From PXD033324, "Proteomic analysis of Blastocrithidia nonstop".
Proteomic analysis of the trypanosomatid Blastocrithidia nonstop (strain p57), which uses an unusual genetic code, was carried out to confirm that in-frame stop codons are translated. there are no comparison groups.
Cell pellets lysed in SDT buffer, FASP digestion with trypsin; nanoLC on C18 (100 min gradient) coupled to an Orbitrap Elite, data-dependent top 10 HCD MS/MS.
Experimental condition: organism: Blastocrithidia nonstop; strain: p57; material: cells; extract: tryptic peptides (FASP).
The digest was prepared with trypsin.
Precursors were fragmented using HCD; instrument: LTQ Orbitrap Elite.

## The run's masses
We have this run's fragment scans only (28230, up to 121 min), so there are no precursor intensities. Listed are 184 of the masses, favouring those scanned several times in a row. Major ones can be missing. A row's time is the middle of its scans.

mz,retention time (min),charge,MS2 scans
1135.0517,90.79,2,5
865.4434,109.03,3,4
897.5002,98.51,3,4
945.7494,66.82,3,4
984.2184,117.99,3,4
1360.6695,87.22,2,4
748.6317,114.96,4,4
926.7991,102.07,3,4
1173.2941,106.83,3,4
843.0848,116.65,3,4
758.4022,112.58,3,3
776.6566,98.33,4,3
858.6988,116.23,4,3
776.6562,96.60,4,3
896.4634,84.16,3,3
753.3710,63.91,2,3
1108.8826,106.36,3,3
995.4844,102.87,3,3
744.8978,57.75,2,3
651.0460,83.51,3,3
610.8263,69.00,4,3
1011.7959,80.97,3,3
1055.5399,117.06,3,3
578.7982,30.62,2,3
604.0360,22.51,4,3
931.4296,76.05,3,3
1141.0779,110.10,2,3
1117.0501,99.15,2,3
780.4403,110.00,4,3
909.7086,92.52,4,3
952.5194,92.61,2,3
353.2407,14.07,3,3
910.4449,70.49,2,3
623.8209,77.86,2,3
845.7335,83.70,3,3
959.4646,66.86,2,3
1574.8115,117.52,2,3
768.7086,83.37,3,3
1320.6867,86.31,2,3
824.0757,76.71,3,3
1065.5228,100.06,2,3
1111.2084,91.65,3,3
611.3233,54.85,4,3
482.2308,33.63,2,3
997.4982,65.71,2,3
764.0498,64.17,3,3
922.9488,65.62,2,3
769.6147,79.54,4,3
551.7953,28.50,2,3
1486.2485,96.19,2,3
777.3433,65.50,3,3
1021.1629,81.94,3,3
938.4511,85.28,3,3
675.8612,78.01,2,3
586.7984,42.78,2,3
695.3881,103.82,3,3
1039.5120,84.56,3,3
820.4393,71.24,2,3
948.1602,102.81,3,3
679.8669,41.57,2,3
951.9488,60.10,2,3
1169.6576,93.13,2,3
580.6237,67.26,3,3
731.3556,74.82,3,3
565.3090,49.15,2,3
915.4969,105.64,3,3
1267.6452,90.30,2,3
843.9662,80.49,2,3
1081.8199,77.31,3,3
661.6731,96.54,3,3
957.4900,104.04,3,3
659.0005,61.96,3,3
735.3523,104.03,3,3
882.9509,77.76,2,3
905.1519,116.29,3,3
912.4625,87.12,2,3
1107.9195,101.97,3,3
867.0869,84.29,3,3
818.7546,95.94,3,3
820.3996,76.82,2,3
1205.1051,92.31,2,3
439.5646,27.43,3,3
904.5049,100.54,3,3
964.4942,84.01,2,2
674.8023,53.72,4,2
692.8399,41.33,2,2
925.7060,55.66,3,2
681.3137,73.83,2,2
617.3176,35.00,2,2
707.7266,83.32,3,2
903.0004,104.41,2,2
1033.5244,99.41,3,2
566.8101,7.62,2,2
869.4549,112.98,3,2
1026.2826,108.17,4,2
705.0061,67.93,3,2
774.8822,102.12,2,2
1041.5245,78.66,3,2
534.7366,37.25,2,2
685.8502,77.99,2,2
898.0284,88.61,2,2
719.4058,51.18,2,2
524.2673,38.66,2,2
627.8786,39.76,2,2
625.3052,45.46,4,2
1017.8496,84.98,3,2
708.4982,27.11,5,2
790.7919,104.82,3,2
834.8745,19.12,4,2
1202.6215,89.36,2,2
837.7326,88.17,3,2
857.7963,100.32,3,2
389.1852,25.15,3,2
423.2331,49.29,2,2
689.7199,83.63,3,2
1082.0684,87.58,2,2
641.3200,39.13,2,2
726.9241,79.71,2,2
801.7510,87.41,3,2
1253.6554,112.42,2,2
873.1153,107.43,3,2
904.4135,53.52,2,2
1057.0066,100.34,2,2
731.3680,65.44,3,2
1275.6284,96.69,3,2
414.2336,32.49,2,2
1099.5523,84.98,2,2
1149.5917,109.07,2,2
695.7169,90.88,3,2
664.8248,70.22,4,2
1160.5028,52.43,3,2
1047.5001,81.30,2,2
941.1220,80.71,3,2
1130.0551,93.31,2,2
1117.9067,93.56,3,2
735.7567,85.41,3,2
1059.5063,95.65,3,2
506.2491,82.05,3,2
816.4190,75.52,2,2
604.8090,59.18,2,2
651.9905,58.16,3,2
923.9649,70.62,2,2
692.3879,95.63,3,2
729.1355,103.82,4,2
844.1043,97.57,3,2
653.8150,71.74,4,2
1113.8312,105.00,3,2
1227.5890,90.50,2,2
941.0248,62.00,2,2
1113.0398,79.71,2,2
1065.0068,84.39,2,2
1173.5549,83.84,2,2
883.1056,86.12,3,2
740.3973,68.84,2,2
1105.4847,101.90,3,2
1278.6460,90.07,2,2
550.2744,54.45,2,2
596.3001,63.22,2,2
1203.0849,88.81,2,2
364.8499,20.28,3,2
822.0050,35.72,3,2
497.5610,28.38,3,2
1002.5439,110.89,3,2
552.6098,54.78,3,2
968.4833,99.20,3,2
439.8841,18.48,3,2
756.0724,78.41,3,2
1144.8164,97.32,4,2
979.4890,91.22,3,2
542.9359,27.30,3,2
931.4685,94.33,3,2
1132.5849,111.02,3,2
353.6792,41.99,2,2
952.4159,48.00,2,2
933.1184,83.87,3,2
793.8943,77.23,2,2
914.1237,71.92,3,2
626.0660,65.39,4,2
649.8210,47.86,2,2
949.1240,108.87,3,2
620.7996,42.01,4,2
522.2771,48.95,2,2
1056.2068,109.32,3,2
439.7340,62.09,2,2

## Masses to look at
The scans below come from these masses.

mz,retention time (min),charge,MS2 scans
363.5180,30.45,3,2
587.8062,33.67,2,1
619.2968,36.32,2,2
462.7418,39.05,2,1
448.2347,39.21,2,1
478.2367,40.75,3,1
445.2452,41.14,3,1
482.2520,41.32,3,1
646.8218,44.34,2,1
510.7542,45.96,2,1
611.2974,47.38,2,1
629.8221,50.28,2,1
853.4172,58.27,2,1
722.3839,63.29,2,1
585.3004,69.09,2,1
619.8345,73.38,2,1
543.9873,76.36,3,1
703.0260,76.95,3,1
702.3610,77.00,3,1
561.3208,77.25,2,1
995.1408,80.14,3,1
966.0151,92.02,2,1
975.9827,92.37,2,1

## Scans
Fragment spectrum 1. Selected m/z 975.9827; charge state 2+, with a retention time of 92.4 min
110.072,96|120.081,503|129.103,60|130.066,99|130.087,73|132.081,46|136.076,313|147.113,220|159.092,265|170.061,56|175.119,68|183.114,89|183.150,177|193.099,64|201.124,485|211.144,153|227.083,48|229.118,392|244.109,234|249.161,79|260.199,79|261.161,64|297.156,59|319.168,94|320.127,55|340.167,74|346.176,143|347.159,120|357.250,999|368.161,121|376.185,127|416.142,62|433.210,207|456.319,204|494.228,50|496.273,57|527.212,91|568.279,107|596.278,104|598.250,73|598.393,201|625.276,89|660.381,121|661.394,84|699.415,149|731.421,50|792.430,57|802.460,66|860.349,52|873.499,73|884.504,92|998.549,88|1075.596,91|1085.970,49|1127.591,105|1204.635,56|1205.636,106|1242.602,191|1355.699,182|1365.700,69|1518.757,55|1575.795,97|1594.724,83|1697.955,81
Ions assigned:
mz,ion
147.113,y1 +K
260.199,y2 +L
357.250,y3 +P
456.319,y4 +V
699.415,y6 +GW
884.504,y8 +GQ
998.549,y9 +N
1127.591,y10 +E
1242.602,y11 +D
1355.699,y12 +L
1518.757,y13 +Y
1575.795,y14 +G
229.118,b2 +DL
376.185,b3 +F
433.210,b4 +G
596.278,b5 +Y
1594.724,b14
129.103,y1-18
130.087,y1-17
201.124,a2
568.279,a5
183.150,int PL-28
211.144,int PL
244.109,int GW
261.161,int LF
368.161,int FGY
416.142,int DENG
120.081,imm F
136.076,imm Y
159.092,imm W
Shortlist:
* DLFGYLDENGQGWVPLK [99%]

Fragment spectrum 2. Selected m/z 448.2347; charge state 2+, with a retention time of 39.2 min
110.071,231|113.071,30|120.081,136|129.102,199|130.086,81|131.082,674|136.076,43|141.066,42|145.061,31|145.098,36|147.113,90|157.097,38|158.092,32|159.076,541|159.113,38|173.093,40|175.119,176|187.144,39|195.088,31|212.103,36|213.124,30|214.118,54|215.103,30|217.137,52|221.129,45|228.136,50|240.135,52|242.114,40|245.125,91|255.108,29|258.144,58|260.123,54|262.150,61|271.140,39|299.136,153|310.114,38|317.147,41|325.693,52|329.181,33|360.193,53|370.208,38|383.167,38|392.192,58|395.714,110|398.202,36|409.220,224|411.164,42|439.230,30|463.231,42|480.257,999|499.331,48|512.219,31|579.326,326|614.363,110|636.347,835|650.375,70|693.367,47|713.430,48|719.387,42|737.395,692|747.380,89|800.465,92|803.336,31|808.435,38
Ions assigned:
mz,ion
175.119,y1 +R
262.150,y2 +S
409.220,y3 +F
480.257,y4 +A
579.326,y5 +V
636.347,y6 +G
737.395,y7 +T
808.435,y8 +A
159.076,b2 +SA
260.123,b3 +T
317.147,b4 +G
158.092,y1-17
245.125,y2-17
392.192,y3-17
463.231,y4-17
719.387,y7-18
360.193,y7-18^2+
395.714,y8-18^2+
141.066,b2-18
242.114,b3-18
299.136,b4-18
398.202,b5-18
131.082,a2
439.230,p-18^2+
129.102,int GV-28
145.098,int AT-28
157.097,int GV
173.093,int AT
228.136,int GVA
240.135,int TGV-18
258.144,int TGV
329.181,int ATGV
120.081,imm F
Shortlist:
* SATGVAFSR [99%]

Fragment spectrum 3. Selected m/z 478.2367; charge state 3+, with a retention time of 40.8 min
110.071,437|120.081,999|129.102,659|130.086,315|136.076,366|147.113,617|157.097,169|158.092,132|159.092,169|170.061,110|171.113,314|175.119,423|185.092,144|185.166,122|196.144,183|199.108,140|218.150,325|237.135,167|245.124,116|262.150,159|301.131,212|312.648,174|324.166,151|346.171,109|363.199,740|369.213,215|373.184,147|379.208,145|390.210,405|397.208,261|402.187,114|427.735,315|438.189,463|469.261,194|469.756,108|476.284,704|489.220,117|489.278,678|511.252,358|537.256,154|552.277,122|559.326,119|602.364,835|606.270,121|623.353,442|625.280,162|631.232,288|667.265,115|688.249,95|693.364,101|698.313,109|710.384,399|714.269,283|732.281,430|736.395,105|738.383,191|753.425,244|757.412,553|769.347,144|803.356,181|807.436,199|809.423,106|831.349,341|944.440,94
Ions assigned: none
Shortlist: no confident match

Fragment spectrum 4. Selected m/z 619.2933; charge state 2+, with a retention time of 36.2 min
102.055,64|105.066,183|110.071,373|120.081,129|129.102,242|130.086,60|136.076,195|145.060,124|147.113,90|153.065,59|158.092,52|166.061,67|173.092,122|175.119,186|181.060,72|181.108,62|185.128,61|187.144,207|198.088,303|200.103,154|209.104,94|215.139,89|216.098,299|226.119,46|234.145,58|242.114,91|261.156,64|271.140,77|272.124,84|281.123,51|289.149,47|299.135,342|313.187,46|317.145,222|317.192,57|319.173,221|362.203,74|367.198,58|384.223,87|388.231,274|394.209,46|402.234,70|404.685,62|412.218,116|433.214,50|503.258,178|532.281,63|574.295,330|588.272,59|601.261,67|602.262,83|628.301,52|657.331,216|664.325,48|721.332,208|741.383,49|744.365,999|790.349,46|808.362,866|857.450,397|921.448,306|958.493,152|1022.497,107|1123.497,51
Ions assigned:
mz,ion
175.119,y1 +R
503.258,y5
574.295,y6 +A
721.332,y7 +M[+15.9949]
808.362,y8 +S
404.685,y8^2+
921.448,y9 +L
1022.497,y10 +T
145.060,b2 +GS
216.098,b3 +A
317.145,b4 +T
158.092,y1-17
657.331,y7-64
744.365,y8-64
790.349,y8-18
857.450,y9-64
958.493,y10-64
198.088,b3-18
299.135,b4-18
412.218,b5-18
289.149,a4
200.103,int AGA
272.124,int AEA
102.055,imm E
Shortlist:
* GSATLSM[+15.9949]AEAGAR [99%]

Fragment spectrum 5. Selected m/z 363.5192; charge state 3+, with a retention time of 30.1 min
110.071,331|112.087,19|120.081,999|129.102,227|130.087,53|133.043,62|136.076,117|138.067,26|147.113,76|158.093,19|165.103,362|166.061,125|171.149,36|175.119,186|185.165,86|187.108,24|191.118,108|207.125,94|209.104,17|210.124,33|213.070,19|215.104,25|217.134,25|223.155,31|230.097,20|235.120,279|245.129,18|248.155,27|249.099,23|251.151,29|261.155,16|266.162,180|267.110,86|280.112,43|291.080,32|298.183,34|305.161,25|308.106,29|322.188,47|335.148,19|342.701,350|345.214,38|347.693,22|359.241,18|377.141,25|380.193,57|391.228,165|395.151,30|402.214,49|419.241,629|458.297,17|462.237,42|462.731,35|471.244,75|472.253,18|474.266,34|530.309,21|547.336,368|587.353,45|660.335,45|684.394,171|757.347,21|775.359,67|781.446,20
Ions assigned:
mz,ion
175.119,y1 +R
322.188,y2 +F
419.241,y3 +P
210.124,y3^2+
547.336,y4 +K
684.394,y5 +H
342.701,y5^2+
781.446,y6 +P
391.228,y6^2+
261.155,y6^3+
471.244,y7^2+ +C[+57.0215]
308.106,b2 +FC[+57.0215]
158.093,y1-17
305.161,y2-17
402.214,y3-17
530.309,y4-17
462.731,y7-17^2+
280.112,a2
207.125,int PH-28
217.134,int PF-28
235.120,int PH
245.129,int PF
266.162,int HK
395.151,int C[+57.0215]PH
110.071,imm H
112.087,imm R-17
120.081,imm F
133.043,imm C(cam)
Shortlist:
* FC[+57.0215]PHKPFR [99%]

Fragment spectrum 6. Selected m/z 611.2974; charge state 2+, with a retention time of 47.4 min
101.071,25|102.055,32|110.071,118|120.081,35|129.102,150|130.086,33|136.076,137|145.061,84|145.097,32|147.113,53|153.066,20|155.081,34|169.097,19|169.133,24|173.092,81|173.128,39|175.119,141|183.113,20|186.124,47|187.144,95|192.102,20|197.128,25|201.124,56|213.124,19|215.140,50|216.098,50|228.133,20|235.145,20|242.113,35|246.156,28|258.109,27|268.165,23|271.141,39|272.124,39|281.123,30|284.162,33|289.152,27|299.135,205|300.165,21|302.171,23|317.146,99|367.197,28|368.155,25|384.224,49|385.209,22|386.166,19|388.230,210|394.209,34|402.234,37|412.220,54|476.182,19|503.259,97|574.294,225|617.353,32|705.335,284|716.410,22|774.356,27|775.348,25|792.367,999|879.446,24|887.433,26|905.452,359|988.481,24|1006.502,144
Compared with scan 4, the neutral mass is about 15.99 Da lighter. Shared peaks include scan 4's b2, b3, b4, y1, y5 and y6. Shifted by that mass: that scan's y7 to 705.335, y8 to 792.367, y9 to 905.452, y10 to 1006.502.
Ions assigned:
mz,ion
175.119,y1 +R
246.156,y2 +A
503.259,y5 +EAG
574.294,y6 +A
705.335,y7 +M
792.367,y8 +S
905.452,y9 +L
1006.502,y10 +T
145.061,b2 +GS
216.098,b3 +A
317.146,b4 +T
774.356,y8-18
775.348,y8-17
887.433,y9-18
988.481,y10-18
299.135,b4-18
412.220,b5-18
289.152,a4
145.097,int AT-28
155.081,int AT-18
173.092,int AT
173.128,int LS-28
183.113,int LS-18
187.144,int TL-28
197.128,int TL-18
201.124,int LS
215.140,int TL
258.109,int EAG
272.124,int AEA
284.162,int TLS-18
302.171,int TLS
102.055,imm E
Shortlist:
* GSATLSMAEAGAR [99%]

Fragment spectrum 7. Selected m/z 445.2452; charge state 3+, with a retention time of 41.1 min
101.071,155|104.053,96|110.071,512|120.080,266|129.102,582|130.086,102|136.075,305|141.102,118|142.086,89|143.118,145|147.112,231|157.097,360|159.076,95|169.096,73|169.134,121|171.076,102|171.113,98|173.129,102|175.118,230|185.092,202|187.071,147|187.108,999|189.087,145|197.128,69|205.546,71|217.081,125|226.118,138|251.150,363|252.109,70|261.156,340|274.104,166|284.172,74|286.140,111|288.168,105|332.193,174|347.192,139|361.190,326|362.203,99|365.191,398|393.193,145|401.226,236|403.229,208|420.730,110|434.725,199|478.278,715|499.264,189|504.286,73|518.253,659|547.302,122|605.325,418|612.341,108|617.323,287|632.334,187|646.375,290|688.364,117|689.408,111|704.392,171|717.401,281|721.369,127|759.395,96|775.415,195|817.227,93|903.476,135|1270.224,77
Ions assigned:
mz,ion
147.112,y1 +K
261.156,y2 +N
332.193,y3 +A
403.229,y4 +A
518.253,y5 +D
617.323,y6 +V
688.364,y7 +A
759.395,y8 +A
251.150,b2 +LH
365.191,b3 +N
478.278,b4 +L
288.168,b5^2+ +P
646.375,b6 +A
717.401,b7 +A
129.102,y1-18
130.086,y1-17
689.408,a7
286.140,int AVD
110.071,imm H
Shortlist:
* LHNLPAAVDAANK [99%]

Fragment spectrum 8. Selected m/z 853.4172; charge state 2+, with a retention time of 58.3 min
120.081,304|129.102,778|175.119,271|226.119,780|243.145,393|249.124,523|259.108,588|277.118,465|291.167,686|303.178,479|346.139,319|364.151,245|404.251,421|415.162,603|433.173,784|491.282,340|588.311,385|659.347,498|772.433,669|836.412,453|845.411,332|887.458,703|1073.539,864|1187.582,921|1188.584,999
Ions assigned:
mz,ion
175.119,y1 +R
303.178,y2 +Q
588.311,y5 +GVE
659.347,y6 +A
772.433,y7 +L
887.458,y8 +D
1073.539,y9 +W
1187.582,y10 +N
277.118,b2 +EF
259.108,b2-18
249.124,a2
243.145,int NK
120.081,imm F
1188.584,y10 iso1
Shortlist:
* EFNKNWDLAGVEQR [99%]

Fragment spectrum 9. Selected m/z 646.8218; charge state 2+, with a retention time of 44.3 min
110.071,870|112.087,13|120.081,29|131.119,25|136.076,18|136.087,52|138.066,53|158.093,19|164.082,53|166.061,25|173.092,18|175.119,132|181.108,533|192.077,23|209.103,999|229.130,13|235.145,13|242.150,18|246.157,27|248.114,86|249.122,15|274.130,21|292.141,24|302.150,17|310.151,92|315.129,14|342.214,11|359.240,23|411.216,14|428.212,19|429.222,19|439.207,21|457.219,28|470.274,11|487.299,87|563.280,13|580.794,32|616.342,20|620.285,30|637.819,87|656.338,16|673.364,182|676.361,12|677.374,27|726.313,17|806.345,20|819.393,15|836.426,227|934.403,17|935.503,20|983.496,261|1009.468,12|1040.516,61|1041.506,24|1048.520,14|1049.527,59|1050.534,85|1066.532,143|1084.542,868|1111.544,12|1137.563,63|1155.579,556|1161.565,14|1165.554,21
Ions assigned:
mz,ion
175.119,y1 +R
246.157,y2 +A
359.240,y3 +L
487.299,y4 +Q
616.342,y5 +E
673.364,y6 +G
836.426,y7 +Y
983.496,y8 +F
1084.542,y9 +T
1155.579,y10 +A
209.103,b2 +HA
310.151,b3 +T
457.219,b4 +F
620.285,b5 +Y
806.345,b7 +GE
934.403,b8 +Q
158.093,y1-17
229.130,y2-17
342.214,y3-17
470.274,y4-17
656.338,y6-17
819.393,y7-17
1066.532,y9-18
1137.563,y10-18
292.141,b3-18
439.207,b4-18
181.108,a2
429.222,a4
637.819,p-18^2+
173.092,int AT
242.150,int QL
249.122,int TF
315.129,int GEQ
428.212,int GEQL
110.071,imm H
112.087,imm R-17
120.081,imm F
136.076,imm Y
Shortlist:
* HATFYGEQLAR [99%]

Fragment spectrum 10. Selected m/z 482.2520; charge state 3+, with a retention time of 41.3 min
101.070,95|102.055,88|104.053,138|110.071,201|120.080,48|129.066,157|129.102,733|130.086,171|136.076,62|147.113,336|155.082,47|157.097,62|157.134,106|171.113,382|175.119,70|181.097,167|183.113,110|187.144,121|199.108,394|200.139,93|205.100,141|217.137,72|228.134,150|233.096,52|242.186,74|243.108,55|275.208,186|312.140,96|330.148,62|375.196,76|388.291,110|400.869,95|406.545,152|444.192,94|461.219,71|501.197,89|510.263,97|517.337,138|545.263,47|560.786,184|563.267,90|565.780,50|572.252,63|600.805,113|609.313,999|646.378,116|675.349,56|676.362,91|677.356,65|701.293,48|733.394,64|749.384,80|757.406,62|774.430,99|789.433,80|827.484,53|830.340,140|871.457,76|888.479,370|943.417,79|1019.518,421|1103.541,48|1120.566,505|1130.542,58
Ions assigned:
mz,ion
147.113,y1 +K
275.208,y2 +K
388.291,y3 +L
517.337,y4 +E
646.378,y5 +E
774.430,y6 +Q
888.479,y7 +N
1019.518,y8 +M
510.263,y8^2+
1120.566,y9 +T
560.786,y9^2+
609.313,y10^2+ +P
406.545,y10^3+
129.066,b2 +AG
228.134,b3 +V
129.102,y1-18
130.086,y1-17
757.406,y6-17
871.457,y7-17
1103.541,y9-17
600.805,y10-17^2+
101.070,a2
200.139,a3
157.097,int GV
171.113,int PT-28
181.097,int PT-18
199.108,int PT
205.100,int TM-28
233.096,int TM
242.186,int LK
243.108,int NQ
312.140,int PTM-18
330.148,int PTM
444.192,int PTMN
501.197,int NQEE
572.252,int PTMNQ
701.293,int PTMNQE
102.055,imm E
104.053,imm M
Shortlist:
* AGVPTMNQEELKK [99%]

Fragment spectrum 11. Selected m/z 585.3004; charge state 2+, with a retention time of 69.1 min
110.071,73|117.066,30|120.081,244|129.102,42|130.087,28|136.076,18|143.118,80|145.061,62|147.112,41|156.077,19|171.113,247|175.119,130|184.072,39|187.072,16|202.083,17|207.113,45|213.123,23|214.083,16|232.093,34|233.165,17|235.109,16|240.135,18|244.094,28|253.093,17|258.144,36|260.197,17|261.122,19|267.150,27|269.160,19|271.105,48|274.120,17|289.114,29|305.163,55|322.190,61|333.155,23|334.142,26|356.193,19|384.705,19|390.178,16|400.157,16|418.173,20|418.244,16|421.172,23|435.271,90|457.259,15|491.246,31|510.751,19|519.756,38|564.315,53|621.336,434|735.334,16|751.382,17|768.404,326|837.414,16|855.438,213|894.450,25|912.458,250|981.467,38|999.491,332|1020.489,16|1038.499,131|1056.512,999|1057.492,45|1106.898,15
Ions assigned:
mz,ion
175.119,y1 +R
322.190,y2 +F
435.271,y3 +I
564.315,y4 +E
621.336,y5 +G
768.404,y6 +F
384.705,y6^2+
855.438,y7 +S
912.458,y8 +G
999.491,y9 +S
1056.512,y10 +G
171.113,b2 +IG
258.144,b3 +S
735.334,b8
305.163,y2-17
418.244,y3-17
751.382,y6-17
894.450,y8-18
491.246,y9-18^2+
1038.499,y10-18
519.756,y10-18^2+
240.135,b3-18
143.118,a2
117.066,int GS-28
145.061,int GS
184.072,int GSG-18
187.072,int GE
202.083,int GSG
207.113,int SF-28
214.083,int SGS-18
232.093,int SGS
235.109,int SF
289.114,int GSGS
334.142,int FGE
421.172,int SFGE
120.081,imm F
Shortlist:
* IGSGSFGEIFR [99%]

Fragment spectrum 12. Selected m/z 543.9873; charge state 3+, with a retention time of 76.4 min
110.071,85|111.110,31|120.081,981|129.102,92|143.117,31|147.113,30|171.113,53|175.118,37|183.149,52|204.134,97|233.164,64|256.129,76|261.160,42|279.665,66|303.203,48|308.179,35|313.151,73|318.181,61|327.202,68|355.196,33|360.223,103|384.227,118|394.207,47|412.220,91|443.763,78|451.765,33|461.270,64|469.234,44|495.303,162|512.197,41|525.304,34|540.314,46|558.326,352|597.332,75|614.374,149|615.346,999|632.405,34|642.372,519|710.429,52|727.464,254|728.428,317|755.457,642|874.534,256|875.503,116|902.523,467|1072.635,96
Ions assigned:
mz,ion
147.113,y1 +K
204.134,y2 +G
303.203,y3 +V
360.223,y4 +G
461.270,y5 +T
558.326,y6 +P
279.665,y6^2+
615.346,y7 +G
308.179,y7^2+
728.428,y8 +I
875.503,y9 +F
495.303,b5
642.372,b6 +F
755.457,b7 +L
902.523,b8 +F
451.765,b8^2+
1072.635,b10 +IG
129.102,y1-18
540.314,y6-18
597.332,y7-18
710.429,y8-18
175.118,b3-18^2+
614.374,a6
727.464,a7
874.534,a8
143.117,int LG-28
171.113,int LG
233.164,int FL-28
256.129,int GPT
261.160,int FL
313.151,int GPTG
318.181,int FIG
355.196,int PTGV
412.220,int PTGVG
120.081,imm F
Shortlist:
* RPLGAFLFIGPTGVGK [99%]

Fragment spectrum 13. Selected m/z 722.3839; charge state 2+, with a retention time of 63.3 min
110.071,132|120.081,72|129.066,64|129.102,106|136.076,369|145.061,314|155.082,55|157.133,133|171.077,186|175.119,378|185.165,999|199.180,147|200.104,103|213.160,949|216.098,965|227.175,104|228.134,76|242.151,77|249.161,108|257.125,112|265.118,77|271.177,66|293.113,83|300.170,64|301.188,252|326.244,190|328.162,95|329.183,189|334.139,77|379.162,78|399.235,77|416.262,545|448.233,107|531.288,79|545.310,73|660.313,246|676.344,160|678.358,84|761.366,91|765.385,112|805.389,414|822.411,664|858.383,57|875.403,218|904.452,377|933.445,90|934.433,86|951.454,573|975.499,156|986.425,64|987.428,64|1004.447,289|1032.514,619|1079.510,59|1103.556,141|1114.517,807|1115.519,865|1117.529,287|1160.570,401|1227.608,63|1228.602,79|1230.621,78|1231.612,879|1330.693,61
Ions assigned:
mz,ion
175.119,y1 +R
416.262,y3 +LQ
545.310,y4 +E
676.344,y5 +M
805.389,y6 +E
904.452,y7 +V
975.499,y8 +A
1032.514,y9 +G
1103.556,y10 +A
1160.570,y11 +G
1231.612,y12 +A
1330.693,y13 +V
213.160,b2 +LV
399.235,y3-17
185.165,a2
200.104,int AGA
228.134,int VAG
257.125,int AGAG
Shortlist:
* LVAGAGAVEMELQR [99%]

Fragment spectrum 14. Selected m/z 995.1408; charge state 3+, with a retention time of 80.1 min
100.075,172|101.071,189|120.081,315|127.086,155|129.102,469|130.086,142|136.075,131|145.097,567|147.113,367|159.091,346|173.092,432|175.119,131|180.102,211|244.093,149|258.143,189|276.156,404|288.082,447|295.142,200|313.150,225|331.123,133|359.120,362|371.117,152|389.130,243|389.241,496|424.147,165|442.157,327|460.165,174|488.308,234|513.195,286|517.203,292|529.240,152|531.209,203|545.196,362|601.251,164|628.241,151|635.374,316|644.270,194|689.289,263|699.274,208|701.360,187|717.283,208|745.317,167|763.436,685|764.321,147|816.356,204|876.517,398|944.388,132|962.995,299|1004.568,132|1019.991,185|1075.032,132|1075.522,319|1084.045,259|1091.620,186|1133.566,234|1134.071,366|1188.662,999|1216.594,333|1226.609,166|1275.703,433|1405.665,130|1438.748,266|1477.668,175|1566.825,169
Ions assigned:
mz,ion
147.113,y1 +K
276.156,y2 +E
389.241,y3 +L
488.308,y4 +V
635.374,y5 +F
763.436,y7 +GA
1019.991,y19^2+
1084.045,y20^2+ +Q
1133.566,y21^2+ +V
1226.609,y22^2+ +W
129.102,y1-18
130.086,y1-17
258.143,y2-18
1075.032,y20-18^2+
1075.522,y20-17^2+
244.093,int GDA
295.142,int PSQ-18
313.150,int PSQ
359.120,int DAN[+0.9840]G
529.240,int WVQD
101.071,imm Q
120.081,imm F
136.075,imm Y
159.091,imm W
1134.071,y21^2+ iso1
Shortlist:
* SSNGDAWVQDAN[+0.9840]GKQYSPSQVGAFVLEK [70%]
* something else [30%]

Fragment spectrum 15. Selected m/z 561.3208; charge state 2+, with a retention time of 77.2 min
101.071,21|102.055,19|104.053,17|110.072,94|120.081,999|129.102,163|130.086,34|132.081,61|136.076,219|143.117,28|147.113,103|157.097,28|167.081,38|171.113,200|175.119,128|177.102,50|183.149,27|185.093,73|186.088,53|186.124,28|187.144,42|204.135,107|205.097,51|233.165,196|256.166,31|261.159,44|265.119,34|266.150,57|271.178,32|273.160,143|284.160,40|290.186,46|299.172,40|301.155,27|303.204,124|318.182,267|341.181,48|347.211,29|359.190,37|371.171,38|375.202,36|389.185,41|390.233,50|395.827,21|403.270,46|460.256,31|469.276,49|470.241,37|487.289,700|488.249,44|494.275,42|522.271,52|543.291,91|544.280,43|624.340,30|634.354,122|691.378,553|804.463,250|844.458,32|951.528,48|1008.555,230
Ions assigned:
mz,ion
147.113,y1 +K
204.135,y2 +G
303.204,y3 +V
390.233,y4 +S
487.289,y5 +P
634.354,y6 +F
691.378,y7 +G
804.463,y8 +I
951.528,y9 +F
1008.555,y10 +G
171.113,b2 +IG
318.182,b3 +F
129.102,y1-18
130.086,y1-17
186.124,y2-18
469.276,y5-18
143.117,a2
290.186,a3
157.097,int VG
167.081,int PS-18
177.102,int GF-28
185.093,int PS
205.097,int GF
233.165,int FI-28
261.159,int FI
266.150,int PSV-18
284.160,int PSV
341.181,int PSVG
375.202,int GFIG
389.185,int GFPS
120.081,imm F
Shortlist:
* IGFIGFPSVGK [99%]

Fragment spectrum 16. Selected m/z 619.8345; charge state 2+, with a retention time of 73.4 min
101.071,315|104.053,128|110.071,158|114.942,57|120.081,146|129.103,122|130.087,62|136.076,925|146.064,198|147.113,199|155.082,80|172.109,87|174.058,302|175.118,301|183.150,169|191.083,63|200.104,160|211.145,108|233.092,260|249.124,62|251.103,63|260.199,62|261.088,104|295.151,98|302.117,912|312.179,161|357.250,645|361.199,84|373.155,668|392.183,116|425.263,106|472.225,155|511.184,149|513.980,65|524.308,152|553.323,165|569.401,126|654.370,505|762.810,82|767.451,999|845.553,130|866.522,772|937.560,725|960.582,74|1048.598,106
Ions assigned:
mz,ion
175.118,y1 +R
312.179,y2 +H
425.263,y3 +I
553.323,y4 +Q
654.370,y5 +T
767.451,y6 +L
866.522,y7 +V
937.560,y8 +A
174.058,b1 +[+42.0106]-M
302.117,b2 +Q
373.155,b3 +A
472.225,b4 +V
295.151,y2-17
1048.598,y9-17
524.308,y9-18^2+
146.064,a1
172.109,int QA-28
200.104,int QA
101.071,imm Q
104.053,imm M
110.071,imm H
Shortlist:
* [+42.0106]-MQAVLTQIHR [99%]

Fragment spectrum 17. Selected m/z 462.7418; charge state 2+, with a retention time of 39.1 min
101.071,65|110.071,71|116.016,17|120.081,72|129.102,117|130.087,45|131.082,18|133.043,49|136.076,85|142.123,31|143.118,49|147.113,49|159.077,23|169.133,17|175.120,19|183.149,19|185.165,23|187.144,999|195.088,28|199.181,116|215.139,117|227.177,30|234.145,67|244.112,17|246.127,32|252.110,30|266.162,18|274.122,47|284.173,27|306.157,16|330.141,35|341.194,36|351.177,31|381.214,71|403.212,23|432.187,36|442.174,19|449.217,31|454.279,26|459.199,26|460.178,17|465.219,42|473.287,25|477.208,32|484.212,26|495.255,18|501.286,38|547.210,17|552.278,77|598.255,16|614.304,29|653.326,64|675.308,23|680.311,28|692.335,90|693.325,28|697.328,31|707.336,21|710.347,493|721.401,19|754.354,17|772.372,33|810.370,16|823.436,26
Ions assigned:
mz,ion
147.113,y1 +K
234.145,y2 +S
381.214,y3 +F
495.255,y4 +N
552.278,y5 +G
653.326,y6 +T
710.347,y7 +G
823.436,y8 +L
215.139,b2 +TL
129.102,y1-18
130.087,y1-17
692.335,y7-18
693.325,y7-17
403.212,y8-18^2+
187.144,a2
131.082,int GT-28
159.077,int GT
330.141,int GTGN
120.081,imm F
Shortlist:
* TLGTGNFSK [99%]

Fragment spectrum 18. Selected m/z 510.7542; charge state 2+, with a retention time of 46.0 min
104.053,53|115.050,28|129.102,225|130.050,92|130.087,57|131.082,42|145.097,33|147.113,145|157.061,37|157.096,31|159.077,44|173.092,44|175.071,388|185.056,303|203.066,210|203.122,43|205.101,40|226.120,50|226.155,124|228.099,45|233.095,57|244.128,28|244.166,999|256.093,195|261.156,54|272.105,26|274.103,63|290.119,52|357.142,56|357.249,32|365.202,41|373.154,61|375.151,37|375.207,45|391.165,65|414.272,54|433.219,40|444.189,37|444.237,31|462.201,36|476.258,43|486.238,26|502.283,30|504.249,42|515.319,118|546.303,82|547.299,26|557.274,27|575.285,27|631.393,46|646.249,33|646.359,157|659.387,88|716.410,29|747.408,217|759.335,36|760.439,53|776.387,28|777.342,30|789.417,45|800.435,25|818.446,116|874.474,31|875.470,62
Ions assigned:
mz,ion
147.113,y1 +K
244.166,y2 +P
357.249,y3 +I
414.272,y4 +G
515.319,y5 +T
646.359,y6 +M
747.408,y7 +T
818.446,y8 +A
203.066,b2 +DS
274.103,b3 +A
375.151,b4 +T
777.342,b8
129.102,y1-18
130.087,y1-17
226.155,y2-18
365.202,y7-18^2+
800.435,y8-18
444.237,y9-18^2+
185.056,b2-18
256.093,b3-18
357.142,b4-18
646.249,b7-18
759.335,b8-18
175.071,a2
131.082,int SA-28
145.097,int AT-28
159.077,int SA
173.092,int AT
205.101,int TM-28
233.095,int TM
272.105,int MTG-18
290.119,int MTG
391.165,int SATM
104.053,imm M
Shortlist:
* DSATMTGIPK [99%]

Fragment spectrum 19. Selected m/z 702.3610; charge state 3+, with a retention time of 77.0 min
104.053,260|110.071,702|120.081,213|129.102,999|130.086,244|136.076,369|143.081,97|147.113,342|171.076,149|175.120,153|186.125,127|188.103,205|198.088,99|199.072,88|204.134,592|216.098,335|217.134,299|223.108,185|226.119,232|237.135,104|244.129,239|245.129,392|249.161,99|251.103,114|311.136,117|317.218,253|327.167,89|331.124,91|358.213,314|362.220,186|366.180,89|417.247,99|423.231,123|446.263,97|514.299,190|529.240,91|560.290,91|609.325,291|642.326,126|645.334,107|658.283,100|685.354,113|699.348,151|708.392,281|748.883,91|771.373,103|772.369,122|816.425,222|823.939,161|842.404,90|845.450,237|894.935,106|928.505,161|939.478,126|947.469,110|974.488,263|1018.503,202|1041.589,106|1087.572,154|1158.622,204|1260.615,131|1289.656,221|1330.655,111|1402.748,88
Ions assigned:
mz,ion
147.113,y1 +K
204.134,y2 +G
317.218,y3 +I
446.263,y4 +E
609.325,y5 +Y
708.392,y6 +V
845.450,y7 +H
423.231,y7^2+
974.488,y8 +E
1087.572,y9 +I
1158.622,y10 +A
1289.656,y11 +M
645.334,y11^2+
1402.748,y12 +L
823.939,y14^2+ +PF
216.098,b2 +NT
331.124,b3 +D
816.425,b7
947.469,b8 +M
1018.503,b9 +A
1260.615,b11 +IE
699.348,b12^2+ +H
748.883,b13^2+ +V
894.935,b15^2+ +YE
129.102,y1-18
130.086,y1-17
186.125,y2-18
198.088,b2-18
199.072,b2-17
188.103,a2
217.134,int PF-28
237.135,int HV
244.129,int DK
245.129,int PF
358.213,int PFL
366.180,int EHV
529.240,int EHVY
560.290,int PFLMA
104.053,imm M
110.071,imm H
120.081,imm F
136.076,imm Y
Shortlist:
* NTDKPFLMAIEHVYEIGK [99%]

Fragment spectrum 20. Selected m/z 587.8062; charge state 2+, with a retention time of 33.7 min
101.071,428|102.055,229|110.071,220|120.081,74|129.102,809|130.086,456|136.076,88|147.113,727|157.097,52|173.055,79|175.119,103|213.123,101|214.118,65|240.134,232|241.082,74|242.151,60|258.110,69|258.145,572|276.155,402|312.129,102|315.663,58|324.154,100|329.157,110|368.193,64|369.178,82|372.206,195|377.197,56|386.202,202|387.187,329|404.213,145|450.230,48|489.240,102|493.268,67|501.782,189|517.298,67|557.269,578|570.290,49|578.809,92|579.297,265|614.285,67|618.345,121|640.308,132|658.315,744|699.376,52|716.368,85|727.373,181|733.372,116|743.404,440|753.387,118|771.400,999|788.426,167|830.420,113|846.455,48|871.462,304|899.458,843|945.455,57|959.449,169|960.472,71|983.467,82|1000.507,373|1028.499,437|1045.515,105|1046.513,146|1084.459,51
Ions assigned:
mz,ion
147.113,y1 +K
276.155,y2 +E
404.213,y3 +Q
517.298,y4 +L
618.345,y5 +T
733.372,y6 +D
846.455,y7 +I
501.782,y8^2+ +R
173.055,b2 +GD
329.157,b3 +R
557.269,b5 +ID
658.315,b6 +T
771.400,b7 +L
386.202,b7^2+
899.458,b8 +Q
450.230,b8^2+
1028.499,b9 +E
129.102,y1-18
130.086,y1-17
258.145,y2-18
387.187,y3-17
493.268,y8-17^2+
312.129,b3-17
640.308,b6-18
753.387,b7-18
377.197,b7-18^2+
743.404,a7
871.462,a8
1000.507,a9
579.297,p-17^2+
242.151,int LQ
258.110,int QE
101.071,imm Q
102.055,imm E
Shortlist:
* GDRIDTLQEK [99%]

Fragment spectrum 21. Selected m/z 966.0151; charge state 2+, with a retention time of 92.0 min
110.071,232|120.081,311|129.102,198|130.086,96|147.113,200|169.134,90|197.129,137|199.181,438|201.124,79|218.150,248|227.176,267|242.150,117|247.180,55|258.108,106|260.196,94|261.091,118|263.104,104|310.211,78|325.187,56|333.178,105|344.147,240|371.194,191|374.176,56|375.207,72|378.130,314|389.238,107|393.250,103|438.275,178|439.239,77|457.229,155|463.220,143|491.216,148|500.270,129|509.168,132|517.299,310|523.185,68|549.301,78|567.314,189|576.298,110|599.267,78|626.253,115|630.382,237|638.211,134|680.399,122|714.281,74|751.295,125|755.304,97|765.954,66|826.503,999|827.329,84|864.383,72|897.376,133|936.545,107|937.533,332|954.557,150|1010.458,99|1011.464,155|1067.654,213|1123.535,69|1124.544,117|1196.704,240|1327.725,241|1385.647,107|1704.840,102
Ions assigned:
mz,ion
147.113,y1 +K
260.196,y2 +L
389.238,y3 +E
517.299,y4 +Q
630.382,y5 +I
826.503,y7 +PV
954.557,y8 +Q
1067.654,y9 +L
1196.704,y10 +E
1327.725,y11 +M
1704.840,y14 +DDF
227.176,b2 +IL
457.229,b4 +DD
864.383,b7 +FME
129.102,y1-18
130.086,y1-17
500.270,y4-17
936.545,y8-18
937.533,y8-17
199.181,a2
169.134,int PV-28
197.129,int PV
242.150,int LQ
258.108,int QE
261.091,int ME
263.104,int DF
310.211,int PVI
325.187,int QPV
344.147,int LDD
371.194,int ELQ
374.176,int MEL
378.130,int DDF
491.216,int LDDF
509.168,int DDFM
523.185,int DFME
567.314,int PVIQE
680.399,int PVIQEL
120.081,imm F
Shortlist:
* ILDDFMELQPVIQELK [99%]

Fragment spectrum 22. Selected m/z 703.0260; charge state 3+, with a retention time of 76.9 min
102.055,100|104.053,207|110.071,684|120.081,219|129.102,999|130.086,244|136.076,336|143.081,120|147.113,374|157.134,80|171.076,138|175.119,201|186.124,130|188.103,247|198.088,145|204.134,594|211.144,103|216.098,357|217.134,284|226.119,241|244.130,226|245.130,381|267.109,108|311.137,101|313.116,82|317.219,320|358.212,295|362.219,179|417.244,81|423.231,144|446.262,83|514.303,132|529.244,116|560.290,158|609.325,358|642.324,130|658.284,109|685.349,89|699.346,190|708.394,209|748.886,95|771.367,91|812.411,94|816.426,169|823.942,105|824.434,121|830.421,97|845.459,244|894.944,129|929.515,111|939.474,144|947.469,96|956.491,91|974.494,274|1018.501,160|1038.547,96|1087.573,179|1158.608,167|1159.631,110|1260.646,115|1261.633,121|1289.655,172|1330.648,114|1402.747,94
Ions assigned:
mz,ion
147.113,y1 +K
204.134,y2 +G
317.219,y3 +I
446.262,y4 +E
609.325,y5 +Y
708.394,y6 +V
845.459,y7 +H
423.231,y7^2+
974.494,y8 +E
1087.573,y9 +I
1158.608,y10 +A
1289.655,y11 +M
1402.747,y12 +L
823.942,y14^2+ +PF
216.098,b2 +NT
816.426,b7
947.469,b8 +M
1018.501,b9 +A
1260.646,b11 +IE
699.346,b12^2+ +H
748.886,b13^2+ +V
830.421,b14^2+ +Y
894.944,b15^2+ +E
129.102,y1-18
130.086,y1-17
186.124,y2-18
956.491,y8-18
198.088,b2-18
313.116,b3-18
188.103,a2
217.134,int PF-28
244.130,int DK
245.130,int PF
267.109,int EH
358.212,int PFL
529.244,int EHVY
560.290,int PFLMA
102.055,imm E
104.053,imm M
110.071,imm H
120.081,imm F
136.076,imm Y
Shortlist:
* NTDKPFLMAIEHVYEIGK as its M+2 isotope [90%]

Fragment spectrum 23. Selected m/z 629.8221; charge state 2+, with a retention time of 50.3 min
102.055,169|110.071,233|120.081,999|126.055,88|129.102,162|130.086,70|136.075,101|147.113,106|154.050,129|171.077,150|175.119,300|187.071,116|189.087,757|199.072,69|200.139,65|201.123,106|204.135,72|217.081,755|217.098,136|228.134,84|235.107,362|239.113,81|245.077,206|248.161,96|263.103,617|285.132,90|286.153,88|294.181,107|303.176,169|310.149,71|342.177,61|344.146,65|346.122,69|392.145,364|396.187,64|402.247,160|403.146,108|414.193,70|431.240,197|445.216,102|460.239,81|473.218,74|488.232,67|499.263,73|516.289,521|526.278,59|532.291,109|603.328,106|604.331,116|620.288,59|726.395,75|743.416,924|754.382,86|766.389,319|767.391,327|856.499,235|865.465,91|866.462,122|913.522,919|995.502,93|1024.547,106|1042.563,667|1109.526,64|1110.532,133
Ions assigned:
mz,ion
175.119,y1 +R
303.176,y2 +Q
402.247,y3 +V
516.289,y4 +N
743.416,y6 +NI
856.499,y7 +L
913.522,y8 +G
1042.563,y9 +E
217.081,b2 +SE
346.122,b3 +E
403.146,b4 +G
286.153,y2-17
499.263,y4-17
726.395,y6-17
1024.547,y9-18
199.072,b2-18
189.087,a2
187.071,int EG
200.139,int LN-28
228.134,int LN
342.177,int NIN
102.055,imm E
Shortlist:
* SEEGLNINVQR [99%]

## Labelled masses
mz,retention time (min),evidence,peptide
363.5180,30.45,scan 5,FC[+57.0215]PHKPFR
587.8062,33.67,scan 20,GDRIDTLQEK
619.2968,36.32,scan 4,GSATLSM[+15.9949]AEAGAR
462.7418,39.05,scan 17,TLGTGNFSK
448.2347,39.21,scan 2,SATGVAFSR
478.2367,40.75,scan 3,unknown
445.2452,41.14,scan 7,LHNLPAAVDAANK
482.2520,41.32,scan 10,AGVPTMNQEELKK
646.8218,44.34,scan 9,HATFYGEQLAR
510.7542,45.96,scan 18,DSATMTGIPK
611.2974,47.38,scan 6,GSATLSMAEAGAR
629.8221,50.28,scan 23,SEEGLNINVQR
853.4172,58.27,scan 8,EFNKNWDLAGVEQR
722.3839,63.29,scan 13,LVAGAGAVEMELQR
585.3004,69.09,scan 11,IGSGSFGEIFR
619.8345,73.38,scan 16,[+42.0106]-MQAVLTQIHR
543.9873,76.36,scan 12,RPLGAFLFIGPTGVGK
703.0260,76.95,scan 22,NTDKPFLMAIEHVYEIGK as its M+2 isotope
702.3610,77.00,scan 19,NTDKPFLMAIEHVYEIGK
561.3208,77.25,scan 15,IGFIGFPSVGK
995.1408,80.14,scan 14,SSNGDAWVQDAN[+0.9840]GKQYSPSQVGAFVLEK (uncertain)
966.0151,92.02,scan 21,ILDDFMELQPVIQELK
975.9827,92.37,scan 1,DLFGYLDENGQGWVPLK